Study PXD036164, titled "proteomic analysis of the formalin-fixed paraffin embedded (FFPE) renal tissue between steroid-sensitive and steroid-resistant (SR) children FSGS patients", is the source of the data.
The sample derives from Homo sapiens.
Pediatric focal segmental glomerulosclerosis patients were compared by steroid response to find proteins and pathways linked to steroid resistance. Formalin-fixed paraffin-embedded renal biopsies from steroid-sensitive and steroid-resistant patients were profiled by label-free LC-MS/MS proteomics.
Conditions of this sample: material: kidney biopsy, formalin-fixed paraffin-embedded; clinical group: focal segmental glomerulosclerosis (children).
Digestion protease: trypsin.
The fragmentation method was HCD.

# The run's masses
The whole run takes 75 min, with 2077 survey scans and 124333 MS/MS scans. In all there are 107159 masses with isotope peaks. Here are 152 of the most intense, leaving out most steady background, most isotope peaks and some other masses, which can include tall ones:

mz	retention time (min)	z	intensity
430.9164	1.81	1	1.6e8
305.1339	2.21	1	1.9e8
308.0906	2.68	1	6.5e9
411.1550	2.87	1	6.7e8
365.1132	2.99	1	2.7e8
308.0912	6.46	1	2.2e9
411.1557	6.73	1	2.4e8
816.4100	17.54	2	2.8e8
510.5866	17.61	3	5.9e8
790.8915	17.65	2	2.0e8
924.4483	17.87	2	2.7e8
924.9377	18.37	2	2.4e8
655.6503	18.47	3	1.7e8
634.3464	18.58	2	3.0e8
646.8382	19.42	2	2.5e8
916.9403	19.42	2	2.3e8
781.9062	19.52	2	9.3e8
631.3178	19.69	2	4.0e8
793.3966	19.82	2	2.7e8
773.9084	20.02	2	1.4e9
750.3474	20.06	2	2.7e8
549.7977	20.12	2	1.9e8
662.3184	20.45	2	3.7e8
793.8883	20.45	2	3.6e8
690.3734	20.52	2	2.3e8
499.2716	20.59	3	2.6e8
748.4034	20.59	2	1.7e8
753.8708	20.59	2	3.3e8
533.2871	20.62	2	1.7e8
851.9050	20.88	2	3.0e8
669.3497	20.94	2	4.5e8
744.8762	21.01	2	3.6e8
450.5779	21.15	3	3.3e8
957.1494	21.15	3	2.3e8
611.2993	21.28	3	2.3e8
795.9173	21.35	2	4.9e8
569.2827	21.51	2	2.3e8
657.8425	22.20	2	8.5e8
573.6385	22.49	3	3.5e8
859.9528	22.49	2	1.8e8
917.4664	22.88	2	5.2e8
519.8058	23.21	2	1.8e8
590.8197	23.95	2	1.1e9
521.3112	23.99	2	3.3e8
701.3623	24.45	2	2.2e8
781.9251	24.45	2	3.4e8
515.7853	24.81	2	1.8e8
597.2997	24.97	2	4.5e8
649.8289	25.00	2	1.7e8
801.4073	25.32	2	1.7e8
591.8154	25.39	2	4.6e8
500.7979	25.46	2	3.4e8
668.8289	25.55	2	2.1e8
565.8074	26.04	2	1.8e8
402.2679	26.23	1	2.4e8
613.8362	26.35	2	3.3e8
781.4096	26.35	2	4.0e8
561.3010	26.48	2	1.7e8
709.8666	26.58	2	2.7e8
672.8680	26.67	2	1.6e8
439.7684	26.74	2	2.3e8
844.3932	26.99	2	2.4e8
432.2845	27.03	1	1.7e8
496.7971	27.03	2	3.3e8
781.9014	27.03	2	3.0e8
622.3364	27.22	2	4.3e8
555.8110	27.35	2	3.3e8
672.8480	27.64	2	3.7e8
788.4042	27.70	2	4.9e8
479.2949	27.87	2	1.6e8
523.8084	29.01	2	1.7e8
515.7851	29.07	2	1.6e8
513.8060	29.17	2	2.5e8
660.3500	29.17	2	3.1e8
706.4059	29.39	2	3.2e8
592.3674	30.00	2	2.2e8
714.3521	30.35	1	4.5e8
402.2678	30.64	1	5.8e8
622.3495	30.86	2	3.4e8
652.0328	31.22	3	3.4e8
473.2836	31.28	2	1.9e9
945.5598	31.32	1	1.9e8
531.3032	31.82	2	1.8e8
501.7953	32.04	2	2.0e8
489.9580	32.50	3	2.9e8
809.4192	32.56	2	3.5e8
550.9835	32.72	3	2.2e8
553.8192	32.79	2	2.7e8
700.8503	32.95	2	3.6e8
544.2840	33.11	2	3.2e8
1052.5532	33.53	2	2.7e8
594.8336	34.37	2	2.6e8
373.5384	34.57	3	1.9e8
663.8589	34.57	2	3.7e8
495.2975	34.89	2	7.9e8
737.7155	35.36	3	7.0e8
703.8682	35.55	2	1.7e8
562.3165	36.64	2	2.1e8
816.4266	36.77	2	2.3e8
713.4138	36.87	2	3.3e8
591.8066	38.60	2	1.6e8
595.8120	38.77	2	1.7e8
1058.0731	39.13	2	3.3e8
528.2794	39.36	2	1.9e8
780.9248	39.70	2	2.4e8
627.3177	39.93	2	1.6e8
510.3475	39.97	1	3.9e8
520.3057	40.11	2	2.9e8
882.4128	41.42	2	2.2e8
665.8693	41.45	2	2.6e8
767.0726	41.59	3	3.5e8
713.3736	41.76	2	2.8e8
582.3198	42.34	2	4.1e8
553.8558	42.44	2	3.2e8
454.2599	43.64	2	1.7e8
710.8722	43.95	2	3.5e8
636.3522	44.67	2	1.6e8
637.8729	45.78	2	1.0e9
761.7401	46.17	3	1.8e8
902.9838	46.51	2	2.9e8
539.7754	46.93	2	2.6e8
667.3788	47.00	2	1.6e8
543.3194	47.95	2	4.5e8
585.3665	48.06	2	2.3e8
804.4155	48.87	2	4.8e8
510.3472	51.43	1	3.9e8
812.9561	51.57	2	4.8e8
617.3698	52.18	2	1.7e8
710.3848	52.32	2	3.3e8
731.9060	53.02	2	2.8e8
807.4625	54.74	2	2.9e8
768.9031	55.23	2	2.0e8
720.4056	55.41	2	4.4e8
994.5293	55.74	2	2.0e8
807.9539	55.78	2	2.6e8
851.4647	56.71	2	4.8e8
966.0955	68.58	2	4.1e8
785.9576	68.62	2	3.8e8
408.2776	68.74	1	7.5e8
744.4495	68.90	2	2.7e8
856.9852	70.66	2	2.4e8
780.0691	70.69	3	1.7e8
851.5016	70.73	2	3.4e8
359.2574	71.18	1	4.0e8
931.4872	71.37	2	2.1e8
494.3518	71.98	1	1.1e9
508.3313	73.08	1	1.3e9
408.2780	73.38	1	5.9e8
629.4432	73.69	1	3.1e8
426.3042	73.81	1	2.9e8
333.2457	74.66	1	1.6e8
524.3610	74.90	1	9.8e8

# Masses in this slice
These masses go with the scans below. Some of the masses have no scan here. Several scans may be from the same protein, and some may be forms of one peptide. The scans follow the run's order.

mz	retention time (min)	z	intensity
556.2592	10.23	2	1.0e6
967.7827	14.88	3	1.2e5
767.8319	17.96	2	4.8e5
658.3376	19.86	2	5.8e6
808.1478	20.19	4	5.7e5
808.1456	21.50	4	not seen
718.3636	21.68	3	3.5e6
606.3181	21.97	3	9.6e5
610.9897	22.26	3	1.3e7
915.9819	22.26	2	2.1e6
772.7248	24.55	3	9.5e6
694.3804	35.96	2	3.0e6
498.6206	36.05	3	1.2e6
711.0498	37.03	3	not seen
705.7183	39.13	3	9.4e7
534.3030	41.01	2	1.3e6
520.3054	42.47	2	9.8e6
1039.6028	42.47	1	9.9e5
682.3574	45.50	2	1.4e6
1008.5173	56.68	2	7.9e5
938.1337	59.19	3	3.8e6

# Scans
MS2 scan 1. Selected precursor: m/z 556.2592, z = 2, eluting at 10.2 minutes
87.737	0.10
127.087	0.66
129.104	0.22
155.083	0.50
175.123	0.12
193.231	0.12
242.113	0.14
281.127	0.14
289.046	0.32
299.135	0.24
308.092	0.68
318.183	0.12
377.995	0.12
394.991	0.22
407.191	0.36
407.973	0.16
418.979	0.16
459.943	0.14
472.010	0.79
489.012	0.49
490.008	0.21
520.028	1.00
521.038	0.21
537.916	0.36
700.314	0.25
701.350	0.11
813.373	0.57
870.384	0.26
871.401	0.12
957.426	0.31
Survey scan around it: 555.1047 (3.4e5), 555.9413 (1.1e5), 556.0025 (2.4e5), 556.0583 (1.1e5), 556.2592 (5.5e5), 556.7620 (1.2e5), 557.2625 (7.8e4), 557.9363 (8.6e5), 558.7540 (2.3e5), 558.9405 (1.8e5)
Ion assignments: 318.183 (y3); 700.314 (y7); 813.373 (y8); 407.191 (y8^2); 870.384 (y9); 957.426 (y10); 155.083 (b2); 242.113 (b3); 299.135 (b4); 129.104 (y1-H2O); 281.127 (b4-H2O); 127.087 (a2)
Assignment: GPSGP[Oxidation]P[Oxidation]GPDGNK [speculative, 35%]; or other [fair, 65%]

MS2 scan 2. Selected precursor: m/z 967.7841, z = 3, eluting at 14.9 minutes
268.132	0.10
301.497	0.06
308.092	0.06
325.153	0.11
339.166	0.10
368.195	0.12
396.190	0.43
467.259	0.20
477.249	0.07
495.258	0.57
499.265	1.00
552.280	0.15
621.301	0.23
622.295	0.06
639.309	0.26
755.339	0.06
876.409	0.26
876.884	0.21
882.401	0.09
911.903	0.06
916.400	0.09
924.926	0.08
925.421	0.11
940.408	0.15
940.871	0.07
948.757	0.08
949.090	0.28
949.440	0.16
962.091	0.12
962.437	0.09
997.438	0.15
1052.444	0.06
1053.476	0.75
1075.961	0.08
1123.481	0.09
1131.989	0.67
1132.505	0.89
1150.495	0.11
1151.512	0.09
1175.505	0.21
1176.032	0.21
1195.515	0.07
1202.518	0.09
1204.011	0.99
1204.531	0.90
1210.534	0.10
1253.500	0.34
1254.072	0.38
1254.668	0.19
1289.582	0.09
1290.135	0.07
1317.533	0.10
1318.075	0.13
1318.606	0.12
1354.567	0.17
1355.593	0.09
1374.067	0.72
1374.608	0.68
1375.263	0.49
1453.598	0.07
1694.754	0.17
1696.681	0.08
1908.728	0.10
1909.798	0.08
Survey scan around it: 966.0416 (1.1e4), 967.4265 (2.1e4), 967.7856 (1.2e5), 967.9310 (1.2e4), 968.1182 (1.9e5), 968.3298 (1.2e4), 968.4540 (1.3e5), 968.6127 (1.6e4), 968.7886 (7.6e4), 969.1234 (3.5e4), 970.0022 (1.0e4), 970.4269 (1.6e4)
Ion assignments: 499.265 (y5); 882.401 (y9); 1053.476 (y11); 911.903 (y19^2); 940.408 (y20^2); 997.438 (y21^2); 1131.989 (y24^2); 1175.505 (y25^2); 1204.011 (y26^2); 268.132 (b3); 325.153 (b4); 396.190 (b5); 495.258 (b6); 552.280 (b7); 639.309 (b8); 924.926 (b21^2); 1150.495 (y12-H2O); 1123.481 (y24-NH3^2); 1195.515 (y26-NH3^2); 477.249 (b6-H2O); 621.301 (b8-H2O); 916.400 (b21-NH3^2); 1355.593 (b31-NH3^2); 368.195 (a5); 467.259 (a6); 962.091 (precursor-NH3^3); 339.166 (int PP[Oxidation]GA); 925.421 (b21^2 isotope)
Assignment: GPP[Oxidation]GAVGSP[Oxidation]GVNGAP[Oxidation]GEAGRDGNPGNDGPP[Oxidation]GR [speculative, 35%]; or other [fair, 65%]

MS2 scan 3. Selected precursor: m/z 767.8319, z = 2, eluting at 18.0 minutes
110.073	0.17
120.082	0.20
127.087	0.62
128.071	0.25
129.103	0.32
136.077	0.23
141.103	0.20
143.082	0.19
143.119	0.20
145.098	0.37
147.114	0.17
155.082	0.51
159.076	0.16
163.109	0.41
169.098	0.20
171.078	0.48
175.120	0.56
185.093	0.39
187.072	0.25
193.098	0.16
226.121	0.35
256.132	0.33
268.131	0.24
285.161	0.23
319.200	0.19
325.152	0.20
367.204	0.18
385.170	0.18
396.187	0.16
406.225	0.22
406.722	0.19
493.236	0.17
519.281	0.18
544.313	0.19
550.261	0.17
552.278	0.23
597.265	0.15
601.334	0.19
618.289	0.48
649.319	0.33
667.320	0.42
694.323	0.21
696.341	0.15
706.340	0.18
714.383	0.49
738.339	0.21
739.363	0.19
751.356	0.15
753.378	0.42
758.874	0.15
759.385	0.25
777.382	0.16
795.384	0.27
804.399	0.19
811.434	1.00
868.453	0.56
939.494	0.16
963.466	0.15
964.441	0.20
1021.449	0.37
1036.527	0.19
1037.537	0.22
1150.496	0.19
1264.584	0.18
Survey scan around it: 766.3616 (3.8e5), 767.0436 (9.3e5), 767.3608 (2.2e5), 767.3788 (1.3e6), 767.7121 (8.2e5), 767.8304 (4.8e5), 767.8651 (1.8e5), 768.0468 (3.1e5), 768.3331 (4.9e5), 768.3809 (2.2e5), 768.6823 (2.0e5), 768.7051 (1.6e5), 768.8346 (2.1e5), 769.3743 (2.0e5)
Ion assignments: 175.120 (y1); 618.289 (y6); 804.399 (y8); 964.441 (y9); 1021.449 (y10); 1150.496 (y11); 185.093 (b2); 256.132 (b3); 385.170 (b4)
Assignment: [Acetyl]-AAAEEGC[Carbamidomethyl]SVGAEADR [firm, 99%]

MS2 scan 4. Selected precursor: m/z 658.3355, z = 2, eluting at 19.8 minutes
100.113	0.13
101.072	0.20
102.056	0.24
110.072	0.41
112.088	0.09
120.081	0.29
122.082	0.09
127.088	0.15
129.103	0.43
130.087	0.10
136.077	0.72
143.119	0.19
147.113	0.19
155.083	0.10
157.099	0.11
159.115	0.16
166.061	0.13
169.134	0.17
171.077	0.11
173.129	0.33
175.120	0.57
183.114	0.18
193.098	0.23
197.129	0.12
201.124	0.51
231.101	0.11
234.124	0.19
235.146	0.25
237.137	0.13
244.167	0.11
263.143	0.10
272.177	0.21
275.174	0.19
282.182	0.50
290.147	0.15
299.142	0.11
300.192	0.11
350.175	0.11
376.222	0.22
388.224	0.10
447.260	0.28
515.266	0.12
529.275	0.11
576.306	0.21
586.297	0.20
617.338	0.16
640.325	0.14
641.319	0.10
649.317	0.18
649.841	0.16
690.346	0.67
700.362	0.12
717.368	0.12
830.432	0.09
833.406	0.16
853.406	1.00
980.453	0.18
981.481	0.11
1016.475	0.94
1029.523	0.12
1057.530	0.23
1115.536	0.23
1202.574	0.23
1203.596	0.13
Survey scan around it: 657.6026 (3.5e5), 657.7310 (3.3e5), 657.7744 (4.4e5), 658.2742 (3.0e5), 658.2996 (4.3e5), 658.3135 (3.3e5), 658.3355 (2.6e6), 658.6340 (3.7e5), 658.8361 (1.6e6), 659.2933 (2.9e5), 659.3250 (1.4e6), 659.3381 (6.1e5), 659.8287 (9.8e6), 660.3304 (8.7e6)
Ion assignments: none
Assignment: unidentified

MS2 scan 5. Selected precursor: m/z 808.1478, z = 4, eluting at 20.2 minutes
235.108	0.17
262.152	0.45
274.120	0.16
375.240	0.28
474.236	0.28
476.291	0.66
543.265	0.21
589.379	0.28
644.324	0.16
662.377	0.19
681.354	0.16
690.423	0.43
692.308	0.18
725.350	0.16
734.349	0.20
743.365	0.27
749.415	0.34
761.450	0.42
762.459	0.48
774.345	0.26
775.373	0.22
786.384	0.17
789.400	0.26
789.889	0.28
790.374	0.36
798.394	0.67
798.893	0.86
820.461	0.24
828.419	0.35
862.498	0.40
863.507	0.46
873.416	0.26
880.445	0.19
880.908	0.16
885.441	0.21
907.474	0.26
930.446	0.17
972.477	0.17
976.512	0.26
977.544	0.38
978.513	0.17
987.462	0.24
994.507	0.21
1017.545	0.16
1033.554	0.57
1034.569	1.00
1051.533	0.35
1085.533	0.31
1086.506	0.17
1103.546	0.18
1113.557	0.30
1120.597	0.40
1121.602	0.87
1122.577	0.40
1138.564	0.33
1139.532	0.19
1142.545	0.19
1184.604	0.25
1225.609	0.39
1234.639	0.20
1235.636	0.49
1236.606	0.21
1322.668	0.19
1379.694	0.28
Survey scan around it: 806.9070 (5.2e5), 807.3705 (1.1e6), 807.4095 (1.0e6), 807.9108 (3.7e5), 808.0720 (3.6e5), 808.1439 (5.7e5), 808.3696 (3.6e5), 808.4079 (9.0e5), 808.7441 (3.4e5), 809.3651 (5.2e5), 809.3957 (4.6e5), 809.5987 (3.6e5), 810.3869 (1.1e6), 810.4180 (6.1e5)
Ion assignments: 474.236 (y4); 828.419 (y8); 885.441 (y9); 972.477 (y10); 1085.533 (y11); 543.265 (y11^2); 1142.545 (y12)
Assignment: GPSGPP[Oxidation]GPDGNKGEP[Oxidation]GVVGAVGTAGP[Oxidation]SGPSGLP[Oxidation]GER [speculative, 25%]; or other [fair, 75%]

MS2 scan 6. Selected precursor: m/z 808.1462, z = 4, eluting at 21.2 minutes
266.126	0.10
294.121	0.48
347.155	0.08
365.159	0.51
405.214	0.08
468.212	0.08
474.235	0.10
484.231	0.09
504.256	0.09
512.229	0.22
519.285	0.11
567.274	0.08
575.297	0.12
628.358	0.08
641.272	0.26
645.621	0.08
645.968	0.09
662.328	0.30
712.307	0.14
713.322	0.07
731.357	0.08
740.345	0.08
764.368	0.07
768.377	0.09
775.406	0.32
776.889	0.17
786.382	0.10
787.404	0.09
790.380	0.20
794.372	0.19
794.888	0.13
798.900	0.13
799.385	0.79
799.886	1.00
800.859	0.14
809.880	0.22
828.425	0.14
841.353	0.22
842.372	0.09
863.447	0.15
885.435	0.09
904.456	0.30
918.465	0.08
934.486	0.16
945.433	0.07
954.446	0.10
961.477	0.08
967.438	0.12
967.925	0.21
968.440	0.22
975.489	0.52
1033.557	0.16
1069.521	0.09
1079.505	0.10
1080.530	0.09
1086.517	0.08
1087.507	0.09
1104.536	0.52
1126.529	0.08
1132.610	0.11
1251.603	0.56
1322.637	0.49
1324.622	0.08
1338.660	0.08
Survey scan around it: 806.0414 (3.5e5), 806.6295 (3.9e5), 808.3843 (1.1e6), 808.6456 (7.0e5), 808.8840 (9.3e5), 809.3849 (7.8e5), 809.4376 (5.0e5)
Ion assignments: 474.235 (y4); 731.357 (y7); 828.425 (y8); 885.435 (y9); 1069.521 (y11); 1126.529 (y12); 1324.622 (y29^2); 954.446 (y10-H2O)
Assignment: GPSGP[Oxidation]P[Oxidation]GPDGNKGEP[Oxidation]GVVGAVGTAGPSGPSGLP[Oxidation]GER [speculative, 10%]; or GP[Oxidation]SGPP[Oxidation]GPDGNKGEP[Oxidation]GVVGAVGTAGPSGPSGLP[Oxidation]GER [speculative, 10%]; or GPSGPP[Oxidation]GP[Oxidation]DGNKGEP[Oxidation]GVVGAVGTAGPSGPSGLP[Oxidation]GER [speculative, 10%]; or other [fair, 70%]

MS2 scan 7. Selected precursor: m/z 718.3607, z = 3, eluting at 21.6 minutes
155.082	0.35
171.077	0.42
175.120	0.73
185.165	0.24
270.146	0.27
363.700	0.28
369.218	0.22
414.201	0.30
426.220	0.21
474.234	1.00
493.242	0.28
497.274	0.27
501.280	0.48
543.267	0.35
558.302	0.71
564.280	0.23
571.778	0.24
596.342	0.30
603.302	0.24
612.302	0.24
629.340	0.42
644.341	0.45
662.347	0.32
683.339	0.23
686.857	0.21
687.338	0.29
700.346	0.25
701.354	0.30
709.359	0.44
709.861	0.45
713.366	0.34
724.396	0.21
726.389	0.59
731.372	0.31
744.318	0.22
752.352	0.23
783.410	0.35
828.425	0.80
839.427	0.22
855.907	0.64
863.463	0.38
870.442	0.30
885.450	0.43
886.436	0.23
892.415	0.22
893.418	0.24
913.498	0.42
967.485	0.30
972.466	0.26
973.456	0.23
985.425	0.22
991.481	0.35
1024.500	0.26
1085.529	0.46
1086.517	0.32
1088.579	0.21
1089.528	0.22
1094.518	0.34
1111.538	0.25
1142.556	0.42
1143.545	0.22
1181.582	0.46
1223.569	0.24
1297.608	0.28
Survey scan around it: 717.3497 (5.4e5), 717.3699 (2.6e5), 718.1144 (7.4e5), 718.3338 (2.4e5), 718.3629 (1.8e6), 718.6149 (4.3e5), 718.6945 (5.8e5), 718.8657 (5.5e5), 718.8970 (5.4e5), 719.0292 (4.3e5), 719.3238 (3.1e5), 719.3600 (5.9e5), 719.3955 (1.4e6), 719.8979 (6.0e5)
Ion assignments: 175.120 (y1); 474.234 (y4); 644.341 (y6); 731.372 (y7); 828.425 (y8); 885.450 (y9); 1085.529 (y11); 543.267 (y11^2); 1142.556 (y12); 571.778 (y12^2); 612.302 (b7); 683.339 (b8); 839.427 (b10); 1181.582 (b14); 713.366 (y7-H2O); 1297.608 (y14-NH3); 270.146 (int P[Oxidation]GV); 369.218 (int P[Oxidation]GVV); 497.274 (int P[Oxidation]GVVGA)
Assignment: GEP[Oxidation]GVVGAVGTAGP[Oxidation]SGPSGLP[Oxidation]GER [fair, 65%]; or other [speculative, 35%]

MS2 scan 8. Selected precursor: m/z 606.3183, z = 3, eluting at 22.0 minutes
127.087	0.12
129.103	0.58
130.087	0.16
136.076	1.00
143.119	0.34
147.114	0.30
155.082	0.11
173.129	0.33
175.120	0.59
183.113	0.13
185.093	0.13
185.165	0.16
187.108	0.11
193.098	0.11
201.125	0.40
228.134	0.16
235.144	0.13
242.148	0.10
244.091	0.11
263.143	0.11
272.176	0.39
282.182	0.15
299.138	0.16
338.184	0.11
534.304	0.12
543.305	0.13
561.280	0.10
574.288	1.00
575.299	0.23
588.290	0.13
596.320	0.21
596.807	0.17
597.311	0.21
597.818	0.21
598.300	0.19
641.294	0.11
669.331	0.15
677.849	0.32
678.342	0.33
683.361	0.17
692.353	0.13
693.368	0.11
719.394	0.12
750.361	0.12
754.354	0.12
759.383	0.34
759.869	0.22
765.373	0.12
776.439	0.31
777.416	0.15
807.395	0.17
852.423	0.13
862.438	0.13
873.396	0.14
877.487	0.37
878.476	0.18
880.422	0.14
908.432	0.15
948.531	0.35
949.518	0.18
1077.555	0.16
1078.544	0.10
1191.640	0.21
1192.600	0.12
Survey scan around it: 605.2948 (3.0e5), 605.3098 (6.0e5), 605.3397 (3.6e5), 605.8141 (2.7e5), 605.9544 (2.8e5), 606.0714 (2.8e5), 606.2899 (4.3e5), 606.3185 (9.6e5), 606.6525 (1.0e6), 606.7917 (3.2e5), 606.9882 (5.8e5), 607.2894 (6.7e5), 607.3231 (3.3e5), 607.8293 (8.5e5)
Ion assignments: 175.120 (y1); 272.176 (y2); 534.304 (y4); 776.439 (y7); 877.487 (y8); 948.531 (y9); 1077.555 (y10); 596.320 (y11^2); 677.849 (y12^2); 759.383 (y13^2); 852.423 (y15^2); 201.125 (b2); 669.331 (y12-NH3^2); 750.361 (y13-H2O^2); 183.113 (b2-H2O); 282.182 (b3-H2O); 173.129 (a2); 136.076 (immonium Y)
Assignment: ISVYYNEATGGKYVPR [firm, 99%]

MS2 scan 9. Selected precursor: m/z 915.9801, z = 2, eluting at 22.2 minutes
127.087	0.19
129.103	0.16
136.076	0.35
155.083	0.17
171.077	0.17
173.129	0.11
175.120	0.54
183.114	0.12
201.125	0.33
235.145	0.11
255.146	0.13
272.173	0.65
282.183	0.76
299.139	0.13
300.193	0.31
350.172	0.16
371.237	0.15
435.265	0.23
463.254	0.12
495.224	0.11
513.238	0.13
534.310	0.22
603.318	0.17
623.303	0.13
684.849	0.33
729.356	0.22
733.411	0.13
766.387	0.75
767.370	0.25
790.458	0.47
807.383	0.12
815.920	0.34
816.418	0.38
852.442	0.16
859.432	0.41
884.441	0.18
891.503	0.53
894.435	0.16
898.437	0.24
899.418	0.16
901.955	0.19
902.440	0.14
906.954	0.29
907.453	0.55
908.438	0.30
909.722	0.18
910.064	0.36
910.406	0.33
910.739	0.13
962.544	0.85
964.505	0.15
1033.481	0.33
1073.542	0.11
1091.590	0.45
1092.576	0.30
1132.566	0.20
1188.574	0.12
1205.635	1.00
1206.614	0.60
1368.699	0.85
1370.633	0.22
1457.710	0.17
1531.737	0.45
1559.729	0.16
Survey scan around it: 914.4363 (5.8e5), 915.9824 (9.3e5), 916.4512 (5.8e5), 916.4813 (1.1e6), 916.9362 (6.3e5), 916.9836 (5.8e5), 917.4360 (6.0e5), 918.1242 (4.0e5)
Relative to scan 8, the neutral mass is about 14.01 Da heavier. Recurring here: that scan's b2, y1, y2 and y4. Shifted by that mass, divided by the ion's charge: scan 8's y7 to 790.458, y8 to 891.503, y9 to 962.544, y10 to 1091.590, y11^2 to 603.318.
Ion assignments: 175.120 (y1); 272.173 (y2); 371.237 (y3); 534.310 (y4); 790.458 (y7); 891.503 (y8); 962.544 (y9); 1091.590 (y10); 1205.635 (y11); 603.318 (y11^2); 1368.699 (y12); 684.849 (y12^2); 1531.737 (y13); 766.387 (y13^2); 815.920 (y14^2); 859.432 (y15^2); 201.125 (b2); 300.193 (b3); 463.254 (b4); 255.146 (y2-NH3); 183.114 (b2-H2O); 282.183 (b3-H2O); 173.129 (a2); 906.954 (precursor-H2O^2); 907.453 (precursor-NH3^2); 350.172 (int SVY); 513.238 (int SVYY); 136.076 (immonium Y); 816.418 (y14^2 isotope)
Assignment: ISVYYNEATGGK[Methyl]YVPR [good, 85%]; or other [speculative, 15%]

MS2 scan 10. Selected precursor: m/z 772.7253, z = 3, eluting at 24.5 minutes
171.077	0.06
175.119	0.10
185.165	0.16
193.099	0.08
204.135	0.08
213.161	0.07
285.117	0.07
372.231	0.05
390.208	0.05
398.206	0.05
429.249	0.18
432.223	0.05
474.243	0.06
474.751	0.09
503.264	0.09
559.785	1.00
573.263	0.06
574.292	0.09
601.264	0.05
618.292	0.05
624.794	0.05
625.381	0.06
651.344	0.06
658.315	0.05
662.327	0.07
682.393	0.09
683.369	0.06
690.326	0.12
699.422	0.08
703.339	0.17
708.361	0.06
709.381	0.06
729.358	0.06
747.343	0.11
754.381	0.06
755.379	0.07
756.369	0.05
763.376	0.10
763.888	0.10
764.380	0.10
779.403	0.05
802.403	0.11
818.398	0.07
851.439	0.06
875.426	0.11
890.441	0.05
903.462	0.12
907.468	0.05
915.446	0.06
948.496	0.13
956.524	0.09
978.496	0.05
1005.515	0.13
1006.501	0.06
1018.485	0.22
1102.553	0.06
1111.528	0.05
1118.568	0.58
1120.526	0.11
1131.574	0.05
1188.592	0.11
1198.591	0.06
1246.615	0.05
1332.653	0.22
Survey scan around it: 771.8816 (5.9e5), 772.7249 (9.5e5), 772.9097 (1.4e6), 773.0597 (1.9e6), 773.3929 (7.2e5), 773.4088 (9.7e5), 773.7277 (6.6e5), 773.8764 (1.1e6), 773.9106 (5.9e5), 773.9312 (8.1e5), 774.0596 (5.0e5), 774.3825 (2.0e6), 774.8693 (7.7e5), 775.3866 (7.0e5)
Ion assignments: 204.135 (y2); 372.231 (y4); 429.249 (y5); 682.393 (y8); 948.496 (y10); 474.751 (y10^2); 1005.515 (y11); 503.264 (y11^2); 1118.568 (y12); 559.785 (y12^2); 1246.615 (y14); 618.292 (b6); 1198.591 (b14); 764.380 (y18-NH3^2); 601.264 (b6-NH3); 193.099 (a2); 171.077 (int P[Oxidation]G); 398.206 (int P[Oxidation]GNI)
Assignment: GYP[Oxidation]GNIGPVGAAGAP[Oxidation]GP[Oxidation]H[Oxidation]GPVGPAGK [speculative, 35%]; or other [fair, 65%]

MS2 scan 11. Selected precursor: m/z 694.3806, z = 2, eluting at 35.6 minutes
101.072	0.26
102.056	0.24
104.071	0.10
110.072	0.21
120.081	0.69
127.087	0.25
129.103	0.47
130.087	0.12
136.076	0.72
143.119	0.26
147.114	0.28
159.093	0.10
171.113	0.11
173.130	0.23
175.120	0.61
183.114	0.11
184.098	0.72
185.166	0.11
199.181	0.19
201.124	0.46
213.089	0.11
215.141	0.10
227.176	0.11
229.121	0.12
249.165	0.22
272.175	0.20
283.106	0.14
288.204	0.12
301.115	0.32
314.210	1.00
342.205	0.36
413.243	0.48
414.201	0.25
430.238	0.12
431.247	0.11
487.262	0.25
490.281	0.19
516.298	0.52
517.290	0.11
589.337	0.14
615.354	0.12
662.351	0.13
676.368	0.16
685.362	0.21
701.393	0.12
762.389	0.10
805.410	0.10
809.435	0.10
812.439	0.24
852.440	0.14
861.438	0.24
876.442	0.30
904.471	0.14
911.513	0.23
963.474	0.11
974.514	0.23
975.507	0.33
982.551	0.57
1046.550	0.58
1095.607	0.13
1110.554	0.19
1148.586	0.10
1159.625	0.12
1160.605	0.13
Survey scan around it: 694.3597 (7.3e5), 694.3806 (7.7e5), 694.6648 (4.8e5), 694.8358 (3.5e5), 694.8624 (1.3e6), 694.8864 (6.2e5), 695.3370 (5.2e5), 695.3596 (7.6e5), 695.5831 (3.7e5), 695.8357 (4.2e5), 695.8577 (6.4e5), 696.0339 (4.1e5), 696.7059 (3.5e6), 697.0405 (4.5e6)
Ion assignments: 175.120 (y1); 272.175 (y2); 516.298 (y4); 615.354 (y5); 762.389 (y6); 876.442 (y7); 975.507 (y8); 1046.550 (y9); 1159.625 (y10); 342.205 (b2); 413.243 (b3); 812.439 (y7-CH4SO); 911.513 (y8-CH4SO); 982.551 (y9-CH4SO); 201.124 (a1); 314.210 (a2); 685.362 (precursor-H2O^2); 120.081 (immonium F)
Assignment: K[Succinyl]LAVNM[Oxidation]VPFPR [good, 90%]

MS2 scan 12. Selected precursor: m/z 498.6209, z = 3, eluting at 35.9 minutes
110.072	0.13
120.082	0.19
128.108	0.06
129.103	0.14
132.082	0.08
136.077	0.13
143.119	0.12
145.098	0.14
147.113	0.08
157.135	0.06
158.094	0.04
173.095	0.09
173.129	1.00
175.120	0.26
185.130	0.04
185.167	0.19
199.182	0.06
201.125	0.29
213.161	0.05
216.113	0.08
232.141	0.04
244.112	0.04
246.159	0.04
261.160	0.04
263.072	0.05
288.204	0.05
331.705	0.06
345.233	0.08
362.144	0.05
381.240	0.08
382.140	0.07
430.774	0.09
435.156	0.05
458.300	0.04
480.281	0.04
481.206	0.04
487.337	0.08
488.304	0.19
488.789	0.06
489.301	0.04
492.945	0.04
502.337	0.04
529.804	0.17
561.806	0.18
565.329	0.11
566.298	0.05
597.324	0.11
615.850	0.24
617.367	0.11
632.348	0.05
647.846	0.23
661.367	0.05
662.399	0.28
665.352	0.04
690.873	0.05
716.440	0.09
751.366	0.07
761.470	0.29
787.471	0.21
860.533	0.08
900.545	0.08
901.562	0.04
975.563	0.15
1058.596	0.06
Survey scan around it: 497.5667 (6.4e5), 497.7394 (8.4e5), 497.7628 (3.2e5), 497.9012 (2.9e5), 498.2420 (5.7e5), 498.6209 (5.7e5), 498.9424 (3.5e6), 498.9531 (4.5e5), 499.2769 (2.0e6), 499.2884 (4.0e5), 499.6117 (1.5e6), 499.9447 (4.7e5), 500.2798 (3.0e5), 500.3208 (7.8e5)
Ion assignments: 175.120 (y1); 288.204 (y2); 716.440 (y6); 787.471 (y7); 158.094 (y1-NH3); 561.806 (y11-NH3^2); 597.324 (y12-NH3^2); 492.945 (precursor-NH3^3)
Assignment: VSPATPGPALSDILR [fair, 75%]; or LARRYGDVFQIR [speculative, 10%]; or other [speculative, 15%]

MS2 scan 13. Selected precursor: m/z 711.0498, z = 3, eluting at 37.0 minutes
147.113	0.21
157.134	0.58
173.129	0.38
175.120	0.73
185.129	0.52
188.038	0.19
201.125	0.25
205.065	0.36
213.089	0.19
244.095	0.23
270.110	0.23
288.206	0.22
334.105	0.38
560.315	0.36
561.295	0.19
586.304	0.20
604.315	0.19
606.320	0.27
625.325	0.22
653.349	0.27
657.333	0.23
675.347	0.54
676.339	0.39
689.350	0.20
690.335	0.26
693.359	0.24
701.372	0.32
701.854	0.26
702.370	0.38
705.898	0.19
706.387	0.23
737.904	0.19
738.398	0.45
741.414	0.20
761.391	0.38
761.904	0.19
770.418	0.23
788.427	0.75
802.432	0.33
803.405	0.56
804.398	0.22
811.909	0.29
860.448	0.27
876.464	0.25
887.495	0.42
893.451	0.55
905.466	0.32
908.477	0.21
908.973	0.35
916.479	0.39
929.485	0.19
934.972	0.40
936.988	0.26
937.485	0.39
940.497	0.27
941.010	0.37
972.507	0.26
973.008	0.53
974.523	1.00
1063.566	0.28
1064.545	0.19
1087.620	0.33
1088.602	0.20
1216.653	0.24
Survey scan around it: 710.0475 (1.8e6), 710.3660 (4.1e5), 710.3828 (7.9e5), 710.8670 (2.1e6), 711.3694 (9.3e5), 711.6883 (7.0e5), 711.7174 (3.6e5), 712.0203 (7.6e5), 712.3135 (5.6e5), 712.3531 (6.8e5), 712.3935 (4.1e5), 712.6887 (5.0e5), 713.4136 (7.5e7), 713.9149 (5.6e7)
Ion assignments: 175.120 (y1); 586.304 (y6); 657.333 (y7); 770.418 (y8); 972.507 (y22-NH3^2); 973.008 (y22-NH3^2 isotope)
Assignment: GLP[Oxidation]GVAGAVGEP[Oxidation]GPLGIAGP[Oxidation]P[Oxidation]GAR [speculative, 20%]; or GLPGVAGAVGEP[Oxidation]GP[Oxidation]LGIAGP[Oxidation]P[Oxidation]GAR [speculative, 15%]; or other [fair, 65%]

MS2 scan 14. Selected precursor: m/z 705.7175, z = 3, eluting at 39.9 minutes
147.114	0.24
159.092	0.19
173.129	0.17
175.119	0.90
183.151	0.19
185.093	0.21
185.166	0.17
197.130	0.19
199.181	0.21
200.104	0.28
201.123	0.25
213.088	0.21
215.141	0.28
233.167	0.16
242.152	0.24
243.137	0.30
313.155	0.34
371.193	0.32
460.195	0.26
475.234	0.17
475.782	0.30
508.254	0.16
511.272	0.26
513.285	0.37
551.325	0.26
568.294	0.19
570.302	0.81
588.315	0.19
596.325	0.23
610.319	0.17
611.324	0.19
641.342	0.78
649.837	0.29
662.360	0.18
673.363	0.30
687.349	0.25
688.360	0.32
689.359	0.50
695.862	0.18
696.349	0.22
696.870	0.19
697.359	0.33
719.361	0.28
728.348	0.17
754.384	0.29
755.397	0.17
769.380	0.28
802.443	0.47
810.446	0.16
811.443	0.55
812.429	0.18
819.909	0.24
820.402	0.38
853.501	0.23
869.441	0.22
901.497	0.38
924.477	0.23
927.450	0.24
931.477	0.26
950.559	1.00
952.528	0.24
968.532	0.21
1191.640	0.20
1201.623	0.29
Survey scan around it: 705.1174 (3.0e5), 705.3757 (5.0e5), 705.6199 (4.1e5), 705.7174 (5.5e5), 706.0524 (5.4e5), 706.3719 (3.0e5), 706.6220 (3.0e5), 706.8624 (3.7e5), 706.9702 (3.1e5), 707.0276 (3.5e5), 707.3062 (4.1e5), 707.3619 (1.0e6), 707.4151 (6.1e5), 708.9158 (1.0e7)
Ion assignments: 175.119 (y1); 513.285 (y5); 570.302 (y6); 641.342 (y7); 811.443 (y9); 1191.640 (y13); 596.325 (y13^2); 689.359 (y15^2); 611.324 (y21^3); 924.477 (b11); 200.104 (y4-NH3^2); 242.152 (int GIA)
Assignment: GLP[Oxidation]GVAGAVGEP[Oxidation]GPLGIAGPP[Oxidation]GAR [speculative, 35%]; or other [fair, 65%]

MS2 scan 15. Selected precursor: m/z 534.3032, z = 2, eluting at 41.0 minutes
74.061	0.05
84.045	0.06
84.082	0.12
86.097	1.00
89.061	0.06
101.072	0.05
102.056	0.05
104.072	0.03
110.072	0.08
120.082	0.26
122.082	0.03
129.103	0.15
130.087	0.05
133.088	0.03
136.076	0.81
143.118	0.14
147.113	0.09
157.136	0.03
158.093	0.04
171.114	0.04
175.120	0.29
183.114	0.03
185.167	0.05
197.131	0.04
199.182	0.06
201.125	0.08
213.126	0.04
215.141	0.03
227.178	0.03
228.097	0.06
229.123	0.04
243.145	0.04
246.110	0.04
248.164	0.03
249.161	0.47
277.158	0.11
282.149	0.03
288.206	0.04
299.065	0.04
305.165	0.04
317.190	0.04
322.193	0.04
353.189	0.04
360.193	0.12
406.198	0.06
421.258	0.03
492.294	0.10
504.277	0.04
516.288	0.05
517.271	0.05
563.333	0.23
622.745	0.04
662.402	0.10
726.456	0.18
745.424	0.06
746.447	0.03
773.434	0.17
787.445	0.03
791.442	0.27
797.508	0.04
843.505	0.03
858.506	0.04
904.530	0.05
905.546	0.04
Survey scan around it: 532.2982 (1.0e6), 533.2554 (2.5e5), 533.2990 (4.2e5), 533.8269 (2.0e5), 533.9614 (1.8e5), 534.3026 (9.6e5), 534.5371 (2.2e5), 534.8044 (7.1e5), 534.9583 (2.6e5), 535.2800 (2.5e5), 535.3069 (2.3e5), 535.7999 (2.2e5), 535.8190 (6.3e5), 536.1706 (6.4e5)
Ion assignments: 175.120 (y1); 322.193 (y2); 421.258 (y3); 492.294 (y4); 563.333 (y5); 662.402 (y6); 791.442 (y7); 904.530 (y8); 277.158 (b2); 406.198 (b3); 158.093 (y1-NH3); 305.165 (y2-NH3); 773.434 (y7-H2O); 249.161 (a2); 143.118 (int VA-CO); 171.114 (int VA); 86.097 (immonium L/I); 120.082 (immonium F); 136.076 (immonium Y)
Assignment: YLT[Formyl]VAAVFR [good, 90%]

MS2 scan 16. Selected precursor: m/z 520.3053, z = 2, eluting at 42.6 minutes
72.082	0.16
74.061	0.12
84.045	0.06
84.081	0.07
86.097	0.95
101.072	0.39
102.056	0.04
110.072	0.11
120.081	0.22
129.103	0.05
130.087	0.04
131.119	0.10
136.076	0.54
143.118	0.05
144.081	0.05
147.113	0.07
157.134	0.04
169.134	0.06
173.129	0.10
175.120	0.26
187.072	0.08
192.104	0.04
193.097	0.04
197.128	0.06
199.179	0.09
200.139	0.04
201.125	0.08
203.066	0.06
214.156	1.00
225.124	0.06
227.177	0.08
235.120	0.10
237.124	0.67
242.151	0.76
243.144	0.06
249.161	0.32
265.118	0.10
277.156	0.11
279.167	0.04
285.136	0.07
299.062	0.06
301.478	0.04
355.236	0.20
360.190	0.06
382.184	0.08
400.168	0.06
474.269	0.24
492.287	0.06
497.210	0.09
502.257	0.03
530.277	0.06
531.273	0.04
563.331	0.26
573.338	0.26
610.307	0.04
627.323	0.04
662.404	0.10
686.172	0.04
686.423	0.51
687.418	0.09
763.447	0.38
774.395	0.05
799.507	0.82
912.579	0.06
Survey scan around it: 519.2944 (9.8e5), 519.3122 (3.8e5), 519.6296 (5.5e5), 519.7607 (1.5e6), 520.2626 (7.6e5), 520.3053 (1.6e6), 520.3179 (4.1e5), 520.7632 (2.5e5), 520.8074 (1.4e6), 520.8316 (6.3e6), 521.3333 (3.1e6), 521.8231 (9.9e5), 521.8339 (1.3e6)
Relative to scan 15, this peptide measures about 28.00 Da lighter. Recurring here: scan 15's b2, y1, y5 and y6. Shifted by that mass: scan 15's y7 to 763.447.
Ion assignments: 175.120 (y1); 563.331 (y5); 662.404 (y6); 763.447 (y7); 277.156 (b2); 360.190 (b3-H2O); 249.161 (a2); 242.151 (int VAA); 72.082 (immonium V); 74.061 (immonium T); 86.097 (immonium L/I); 120.081 (immonium F); 136.076 (immonium Y)
Assignment: YLTVAAVFR [firm, 99%]

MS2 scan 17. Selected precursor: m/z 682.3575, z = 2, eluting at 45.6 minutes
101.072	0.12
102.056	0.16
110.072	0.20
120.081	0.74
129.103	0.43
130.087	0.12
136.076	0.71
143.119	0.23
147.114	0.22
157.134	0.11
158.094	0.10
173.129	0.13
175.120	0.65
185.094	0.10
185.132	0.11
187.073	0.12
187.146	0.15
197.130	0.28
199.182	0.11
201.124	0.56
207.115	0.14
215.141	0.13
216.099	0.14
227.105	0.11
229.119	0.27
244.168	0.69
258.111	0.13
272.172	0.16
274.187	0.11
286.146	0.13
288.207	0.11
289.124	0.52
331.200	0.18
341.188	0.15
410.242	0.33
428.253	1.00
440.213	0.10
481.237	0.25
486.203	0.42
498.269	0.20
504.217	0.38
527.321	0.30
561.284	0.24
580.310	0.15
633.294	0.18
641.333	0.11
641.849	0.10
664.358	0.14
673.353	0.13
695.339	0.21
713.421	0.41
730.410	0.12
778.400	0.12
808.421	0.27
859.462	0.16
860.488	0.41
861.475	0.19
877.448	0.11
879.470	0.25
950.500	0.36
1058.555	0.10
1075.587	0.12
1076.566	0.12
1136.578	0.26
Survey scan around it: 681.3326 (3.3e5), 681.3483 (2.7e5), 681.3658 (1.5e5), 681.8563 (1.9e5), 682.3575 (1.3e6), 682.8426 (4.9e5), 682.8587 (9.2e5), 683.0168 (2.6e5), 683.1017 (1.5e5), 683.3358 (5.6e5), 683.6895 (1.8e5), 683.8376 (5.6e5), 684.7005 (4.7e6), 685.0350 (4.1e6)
Ion assignments: 147.114 (y1); 244.168 (y2); 331.200 (y3); 428.253 (y4); 527.321 (y5); 713.421 (y7); 860.488 (y8); 1075.587 (y10); 289.124 (b2); 504.217 (b4); 129.103 (y1-H2O); 130.087 (y1-NH3); 410.242 (y4-H2O); 1058.555 (y10-NH3); 486.203 (b4-H2O); 673.353 (precursor-H2O^2); 120.081 (immonium F)
Assignment: [Formyl]-IM[Oxidation]NTFSVVPSPK [good, 90%]

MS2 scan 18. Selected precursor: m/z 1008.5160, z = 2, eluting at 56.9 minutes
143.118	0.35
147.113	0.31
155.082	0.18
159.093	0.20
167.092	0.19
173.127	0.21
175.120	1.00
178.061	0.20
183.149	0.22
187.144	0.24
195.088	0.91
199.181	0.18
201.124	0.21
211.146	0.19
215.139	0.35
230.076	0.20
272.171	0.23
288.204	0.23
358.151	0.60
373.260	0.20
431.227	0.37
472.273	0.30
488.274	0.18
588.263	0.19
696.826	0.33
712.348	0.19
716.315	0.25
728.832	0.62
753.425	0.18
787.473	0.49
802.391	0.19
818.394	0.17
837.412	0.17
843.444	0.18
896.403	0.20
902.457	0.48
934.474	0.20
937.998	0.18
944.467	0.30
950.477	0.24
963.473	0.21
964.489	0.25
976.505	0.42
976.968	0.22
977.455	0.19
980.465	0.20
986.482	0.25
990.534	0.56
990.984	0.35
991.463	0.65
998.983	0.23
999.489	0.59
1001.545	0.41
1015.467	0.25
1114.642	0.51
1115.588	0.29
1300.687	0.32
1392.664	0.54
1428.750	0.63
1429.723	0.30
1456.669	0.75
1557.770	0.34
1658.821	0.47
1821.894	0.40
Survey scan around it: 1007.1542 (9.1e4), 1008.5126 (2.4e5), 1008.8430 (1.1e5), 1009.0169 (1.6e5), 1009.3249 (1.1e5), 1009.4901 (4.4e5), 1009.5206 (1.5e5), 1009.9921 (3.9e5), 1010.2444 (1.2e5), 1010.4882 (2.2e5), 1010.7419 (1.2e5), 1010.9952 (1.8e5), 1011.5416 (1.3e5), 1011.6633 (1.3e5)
Ion assignments: 175.120 (y1); 373.260 (y3); 488.274 (y4); 787.473 (y7); 1001.545 (y9); 1114.642 (y10); 1300.687 (y11); 1428.750 (y13); 1821.894 (y16); 195.088 (b2); 358.151 (b3); 1015.467 (b9); 902.457 (y16-H2O^2); 167.092 (a2); 999.489 (precursor-H2O^2)
Assignment: GHYTEGAE[Carbamidomethyl]LVDSVLDVVR [good, 90%]

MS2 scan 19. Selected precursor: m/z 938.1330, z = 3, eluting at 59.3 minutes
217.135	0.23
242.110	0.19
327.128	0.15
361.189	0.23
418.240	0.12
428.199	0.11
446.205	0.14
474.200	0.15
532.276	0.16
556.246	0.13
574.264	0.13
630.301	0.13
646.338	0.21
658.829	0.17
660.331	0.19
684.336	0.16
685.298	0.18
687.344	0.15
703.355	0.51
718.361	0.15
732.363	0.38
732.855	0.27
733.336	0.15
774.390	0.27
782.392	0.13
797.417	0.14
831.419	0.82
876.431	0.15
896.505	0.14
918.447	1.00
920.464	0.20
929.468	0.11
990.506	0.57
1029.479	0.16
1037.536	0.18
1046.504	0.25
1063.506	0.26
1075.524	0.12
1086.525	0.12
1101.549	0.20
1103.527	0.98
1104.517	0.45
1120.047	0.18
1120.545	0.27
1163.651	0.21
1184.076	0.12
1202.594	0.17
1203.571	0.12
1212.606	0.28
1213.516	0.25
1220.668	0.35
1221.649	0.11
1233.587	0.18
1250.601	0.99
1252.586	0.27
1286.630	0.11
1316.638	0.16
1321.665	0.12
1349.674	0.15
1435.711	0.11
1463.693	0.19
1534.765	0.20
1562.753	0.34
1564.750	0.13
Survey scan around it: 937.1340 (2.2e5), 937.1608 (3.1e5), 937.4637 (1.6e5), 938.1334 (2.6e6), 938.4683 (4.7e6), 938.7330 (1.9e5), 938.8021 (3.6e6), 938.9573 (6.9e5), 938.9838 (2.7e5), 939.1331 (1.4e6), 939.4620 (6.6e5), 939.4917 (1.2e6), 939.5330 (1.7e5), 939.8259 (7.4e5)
Ion assignments: none
Assignment: unknown

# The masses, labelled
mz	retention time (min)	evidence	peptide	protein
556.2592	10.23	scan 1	GPSGP[Oxidation]P[Oxidation]GPDGNK (only a guess)	COL1A2, if the peptide is right
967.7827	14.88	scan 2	GPP[Oxidation]GAVGSP[Oxidation]GVNGAP[Oxidation]GEAGRDGNPGNDGPP[Oxidation]GR (only a guess)	COL1A2, if the peptide is right
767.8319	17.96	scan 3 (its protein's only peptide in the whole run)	[Acetyl]-AAAEEGC[Carbamidomethyl]SVGAEADR	PEX19 (rests on one peptide)
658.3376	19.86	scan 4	not assigned	-
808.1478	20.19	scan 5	GPSGPP[Oxidation]GPDGNKGEP[Oxidation]GVVGAVGTAGP[Oxidation]SGPSGLP[Oxidation]GER (only a guess)	COL1A2, if the peptide is right
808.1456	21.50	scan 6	GPSGP[Oxidation]P[Oxidation]GPDGNKGEP[Oxidation]GVVGAVGTAGPSGPSGLP[Oxidation]GER (only a guess)	COL1A2, if the peptide is right
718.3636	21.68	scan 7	GEP[Oxidation]GVVGAVGTAGP[Oxidation]SGPSGLP[Oxidation]GER (uncertain)	COL1A2, if the peptide is right
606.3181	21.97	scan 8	ISVYYNEATGGKYVPR	TUBB
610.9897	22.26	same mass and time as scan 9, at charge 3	ISVYYNEATGGK[Methyl]YVPR	TUBB
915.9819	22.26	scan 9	ISVYYNEATGGK[Methyl]YVPR	TUBB
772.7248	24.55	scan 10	GYP[Oxidation]GNIGPVGAAGAP[Oxidation]GP[Oxidation]H[Oxidation]GPVGPAGK (only a guess)	COL1A2, if the peptide is right
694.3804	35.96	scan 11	K[Succinyl]LAVNM[Oxidation]VPFPR	TUBB (or a close relative)
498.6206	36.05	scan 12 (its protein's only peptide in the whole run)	VSPATPGPALSDILR (uncertain)	FAM83E, if the peptide is right (rests on one peptide)
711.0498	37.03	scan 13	GLP[Oxidation]GVAGAVGEP[Oxidation]GPLGIAGP[Oxidation]P[Oxidation]GAR (only a guess)	COL1A2, if the peptide is right
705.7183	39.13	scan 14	GLP[Oxidation]GVAGAVGEP[Oxidation]GPLGIAGPP[Oxidation]GAR (only a guess)	COL1A2, if the peptide is right
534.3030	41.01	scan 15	YLT[Formyl]VAAVFR	TUBB (or a close relative)
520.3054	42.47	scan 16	YLTVAAVFR	TUBB (or a close relative)
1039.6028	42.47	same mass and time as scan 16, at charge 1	YLTVAAVFR	TUBB (or a close relative)
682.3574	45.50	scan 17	[Formyl]-IM[Oxidation]NTFSVVPSPK	TUBB (or a close relative)
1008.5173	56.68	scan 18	GHYTEGAE[Carbamidomethyl]LVDSVLDVVR	TUBB (or a close relative)
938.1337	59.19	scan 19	not assigned	-

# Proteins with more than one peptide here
- Scans 8, 9, 11, 15, 16, 17 and 18: 5 peptides of Tubulin beta chain (TUBB, P07437). These scans cover residues 47-62, 104-121, 163-174, 252-262 and 310-318 of its 444 residues. 4 of the peptides could also come from a close relative.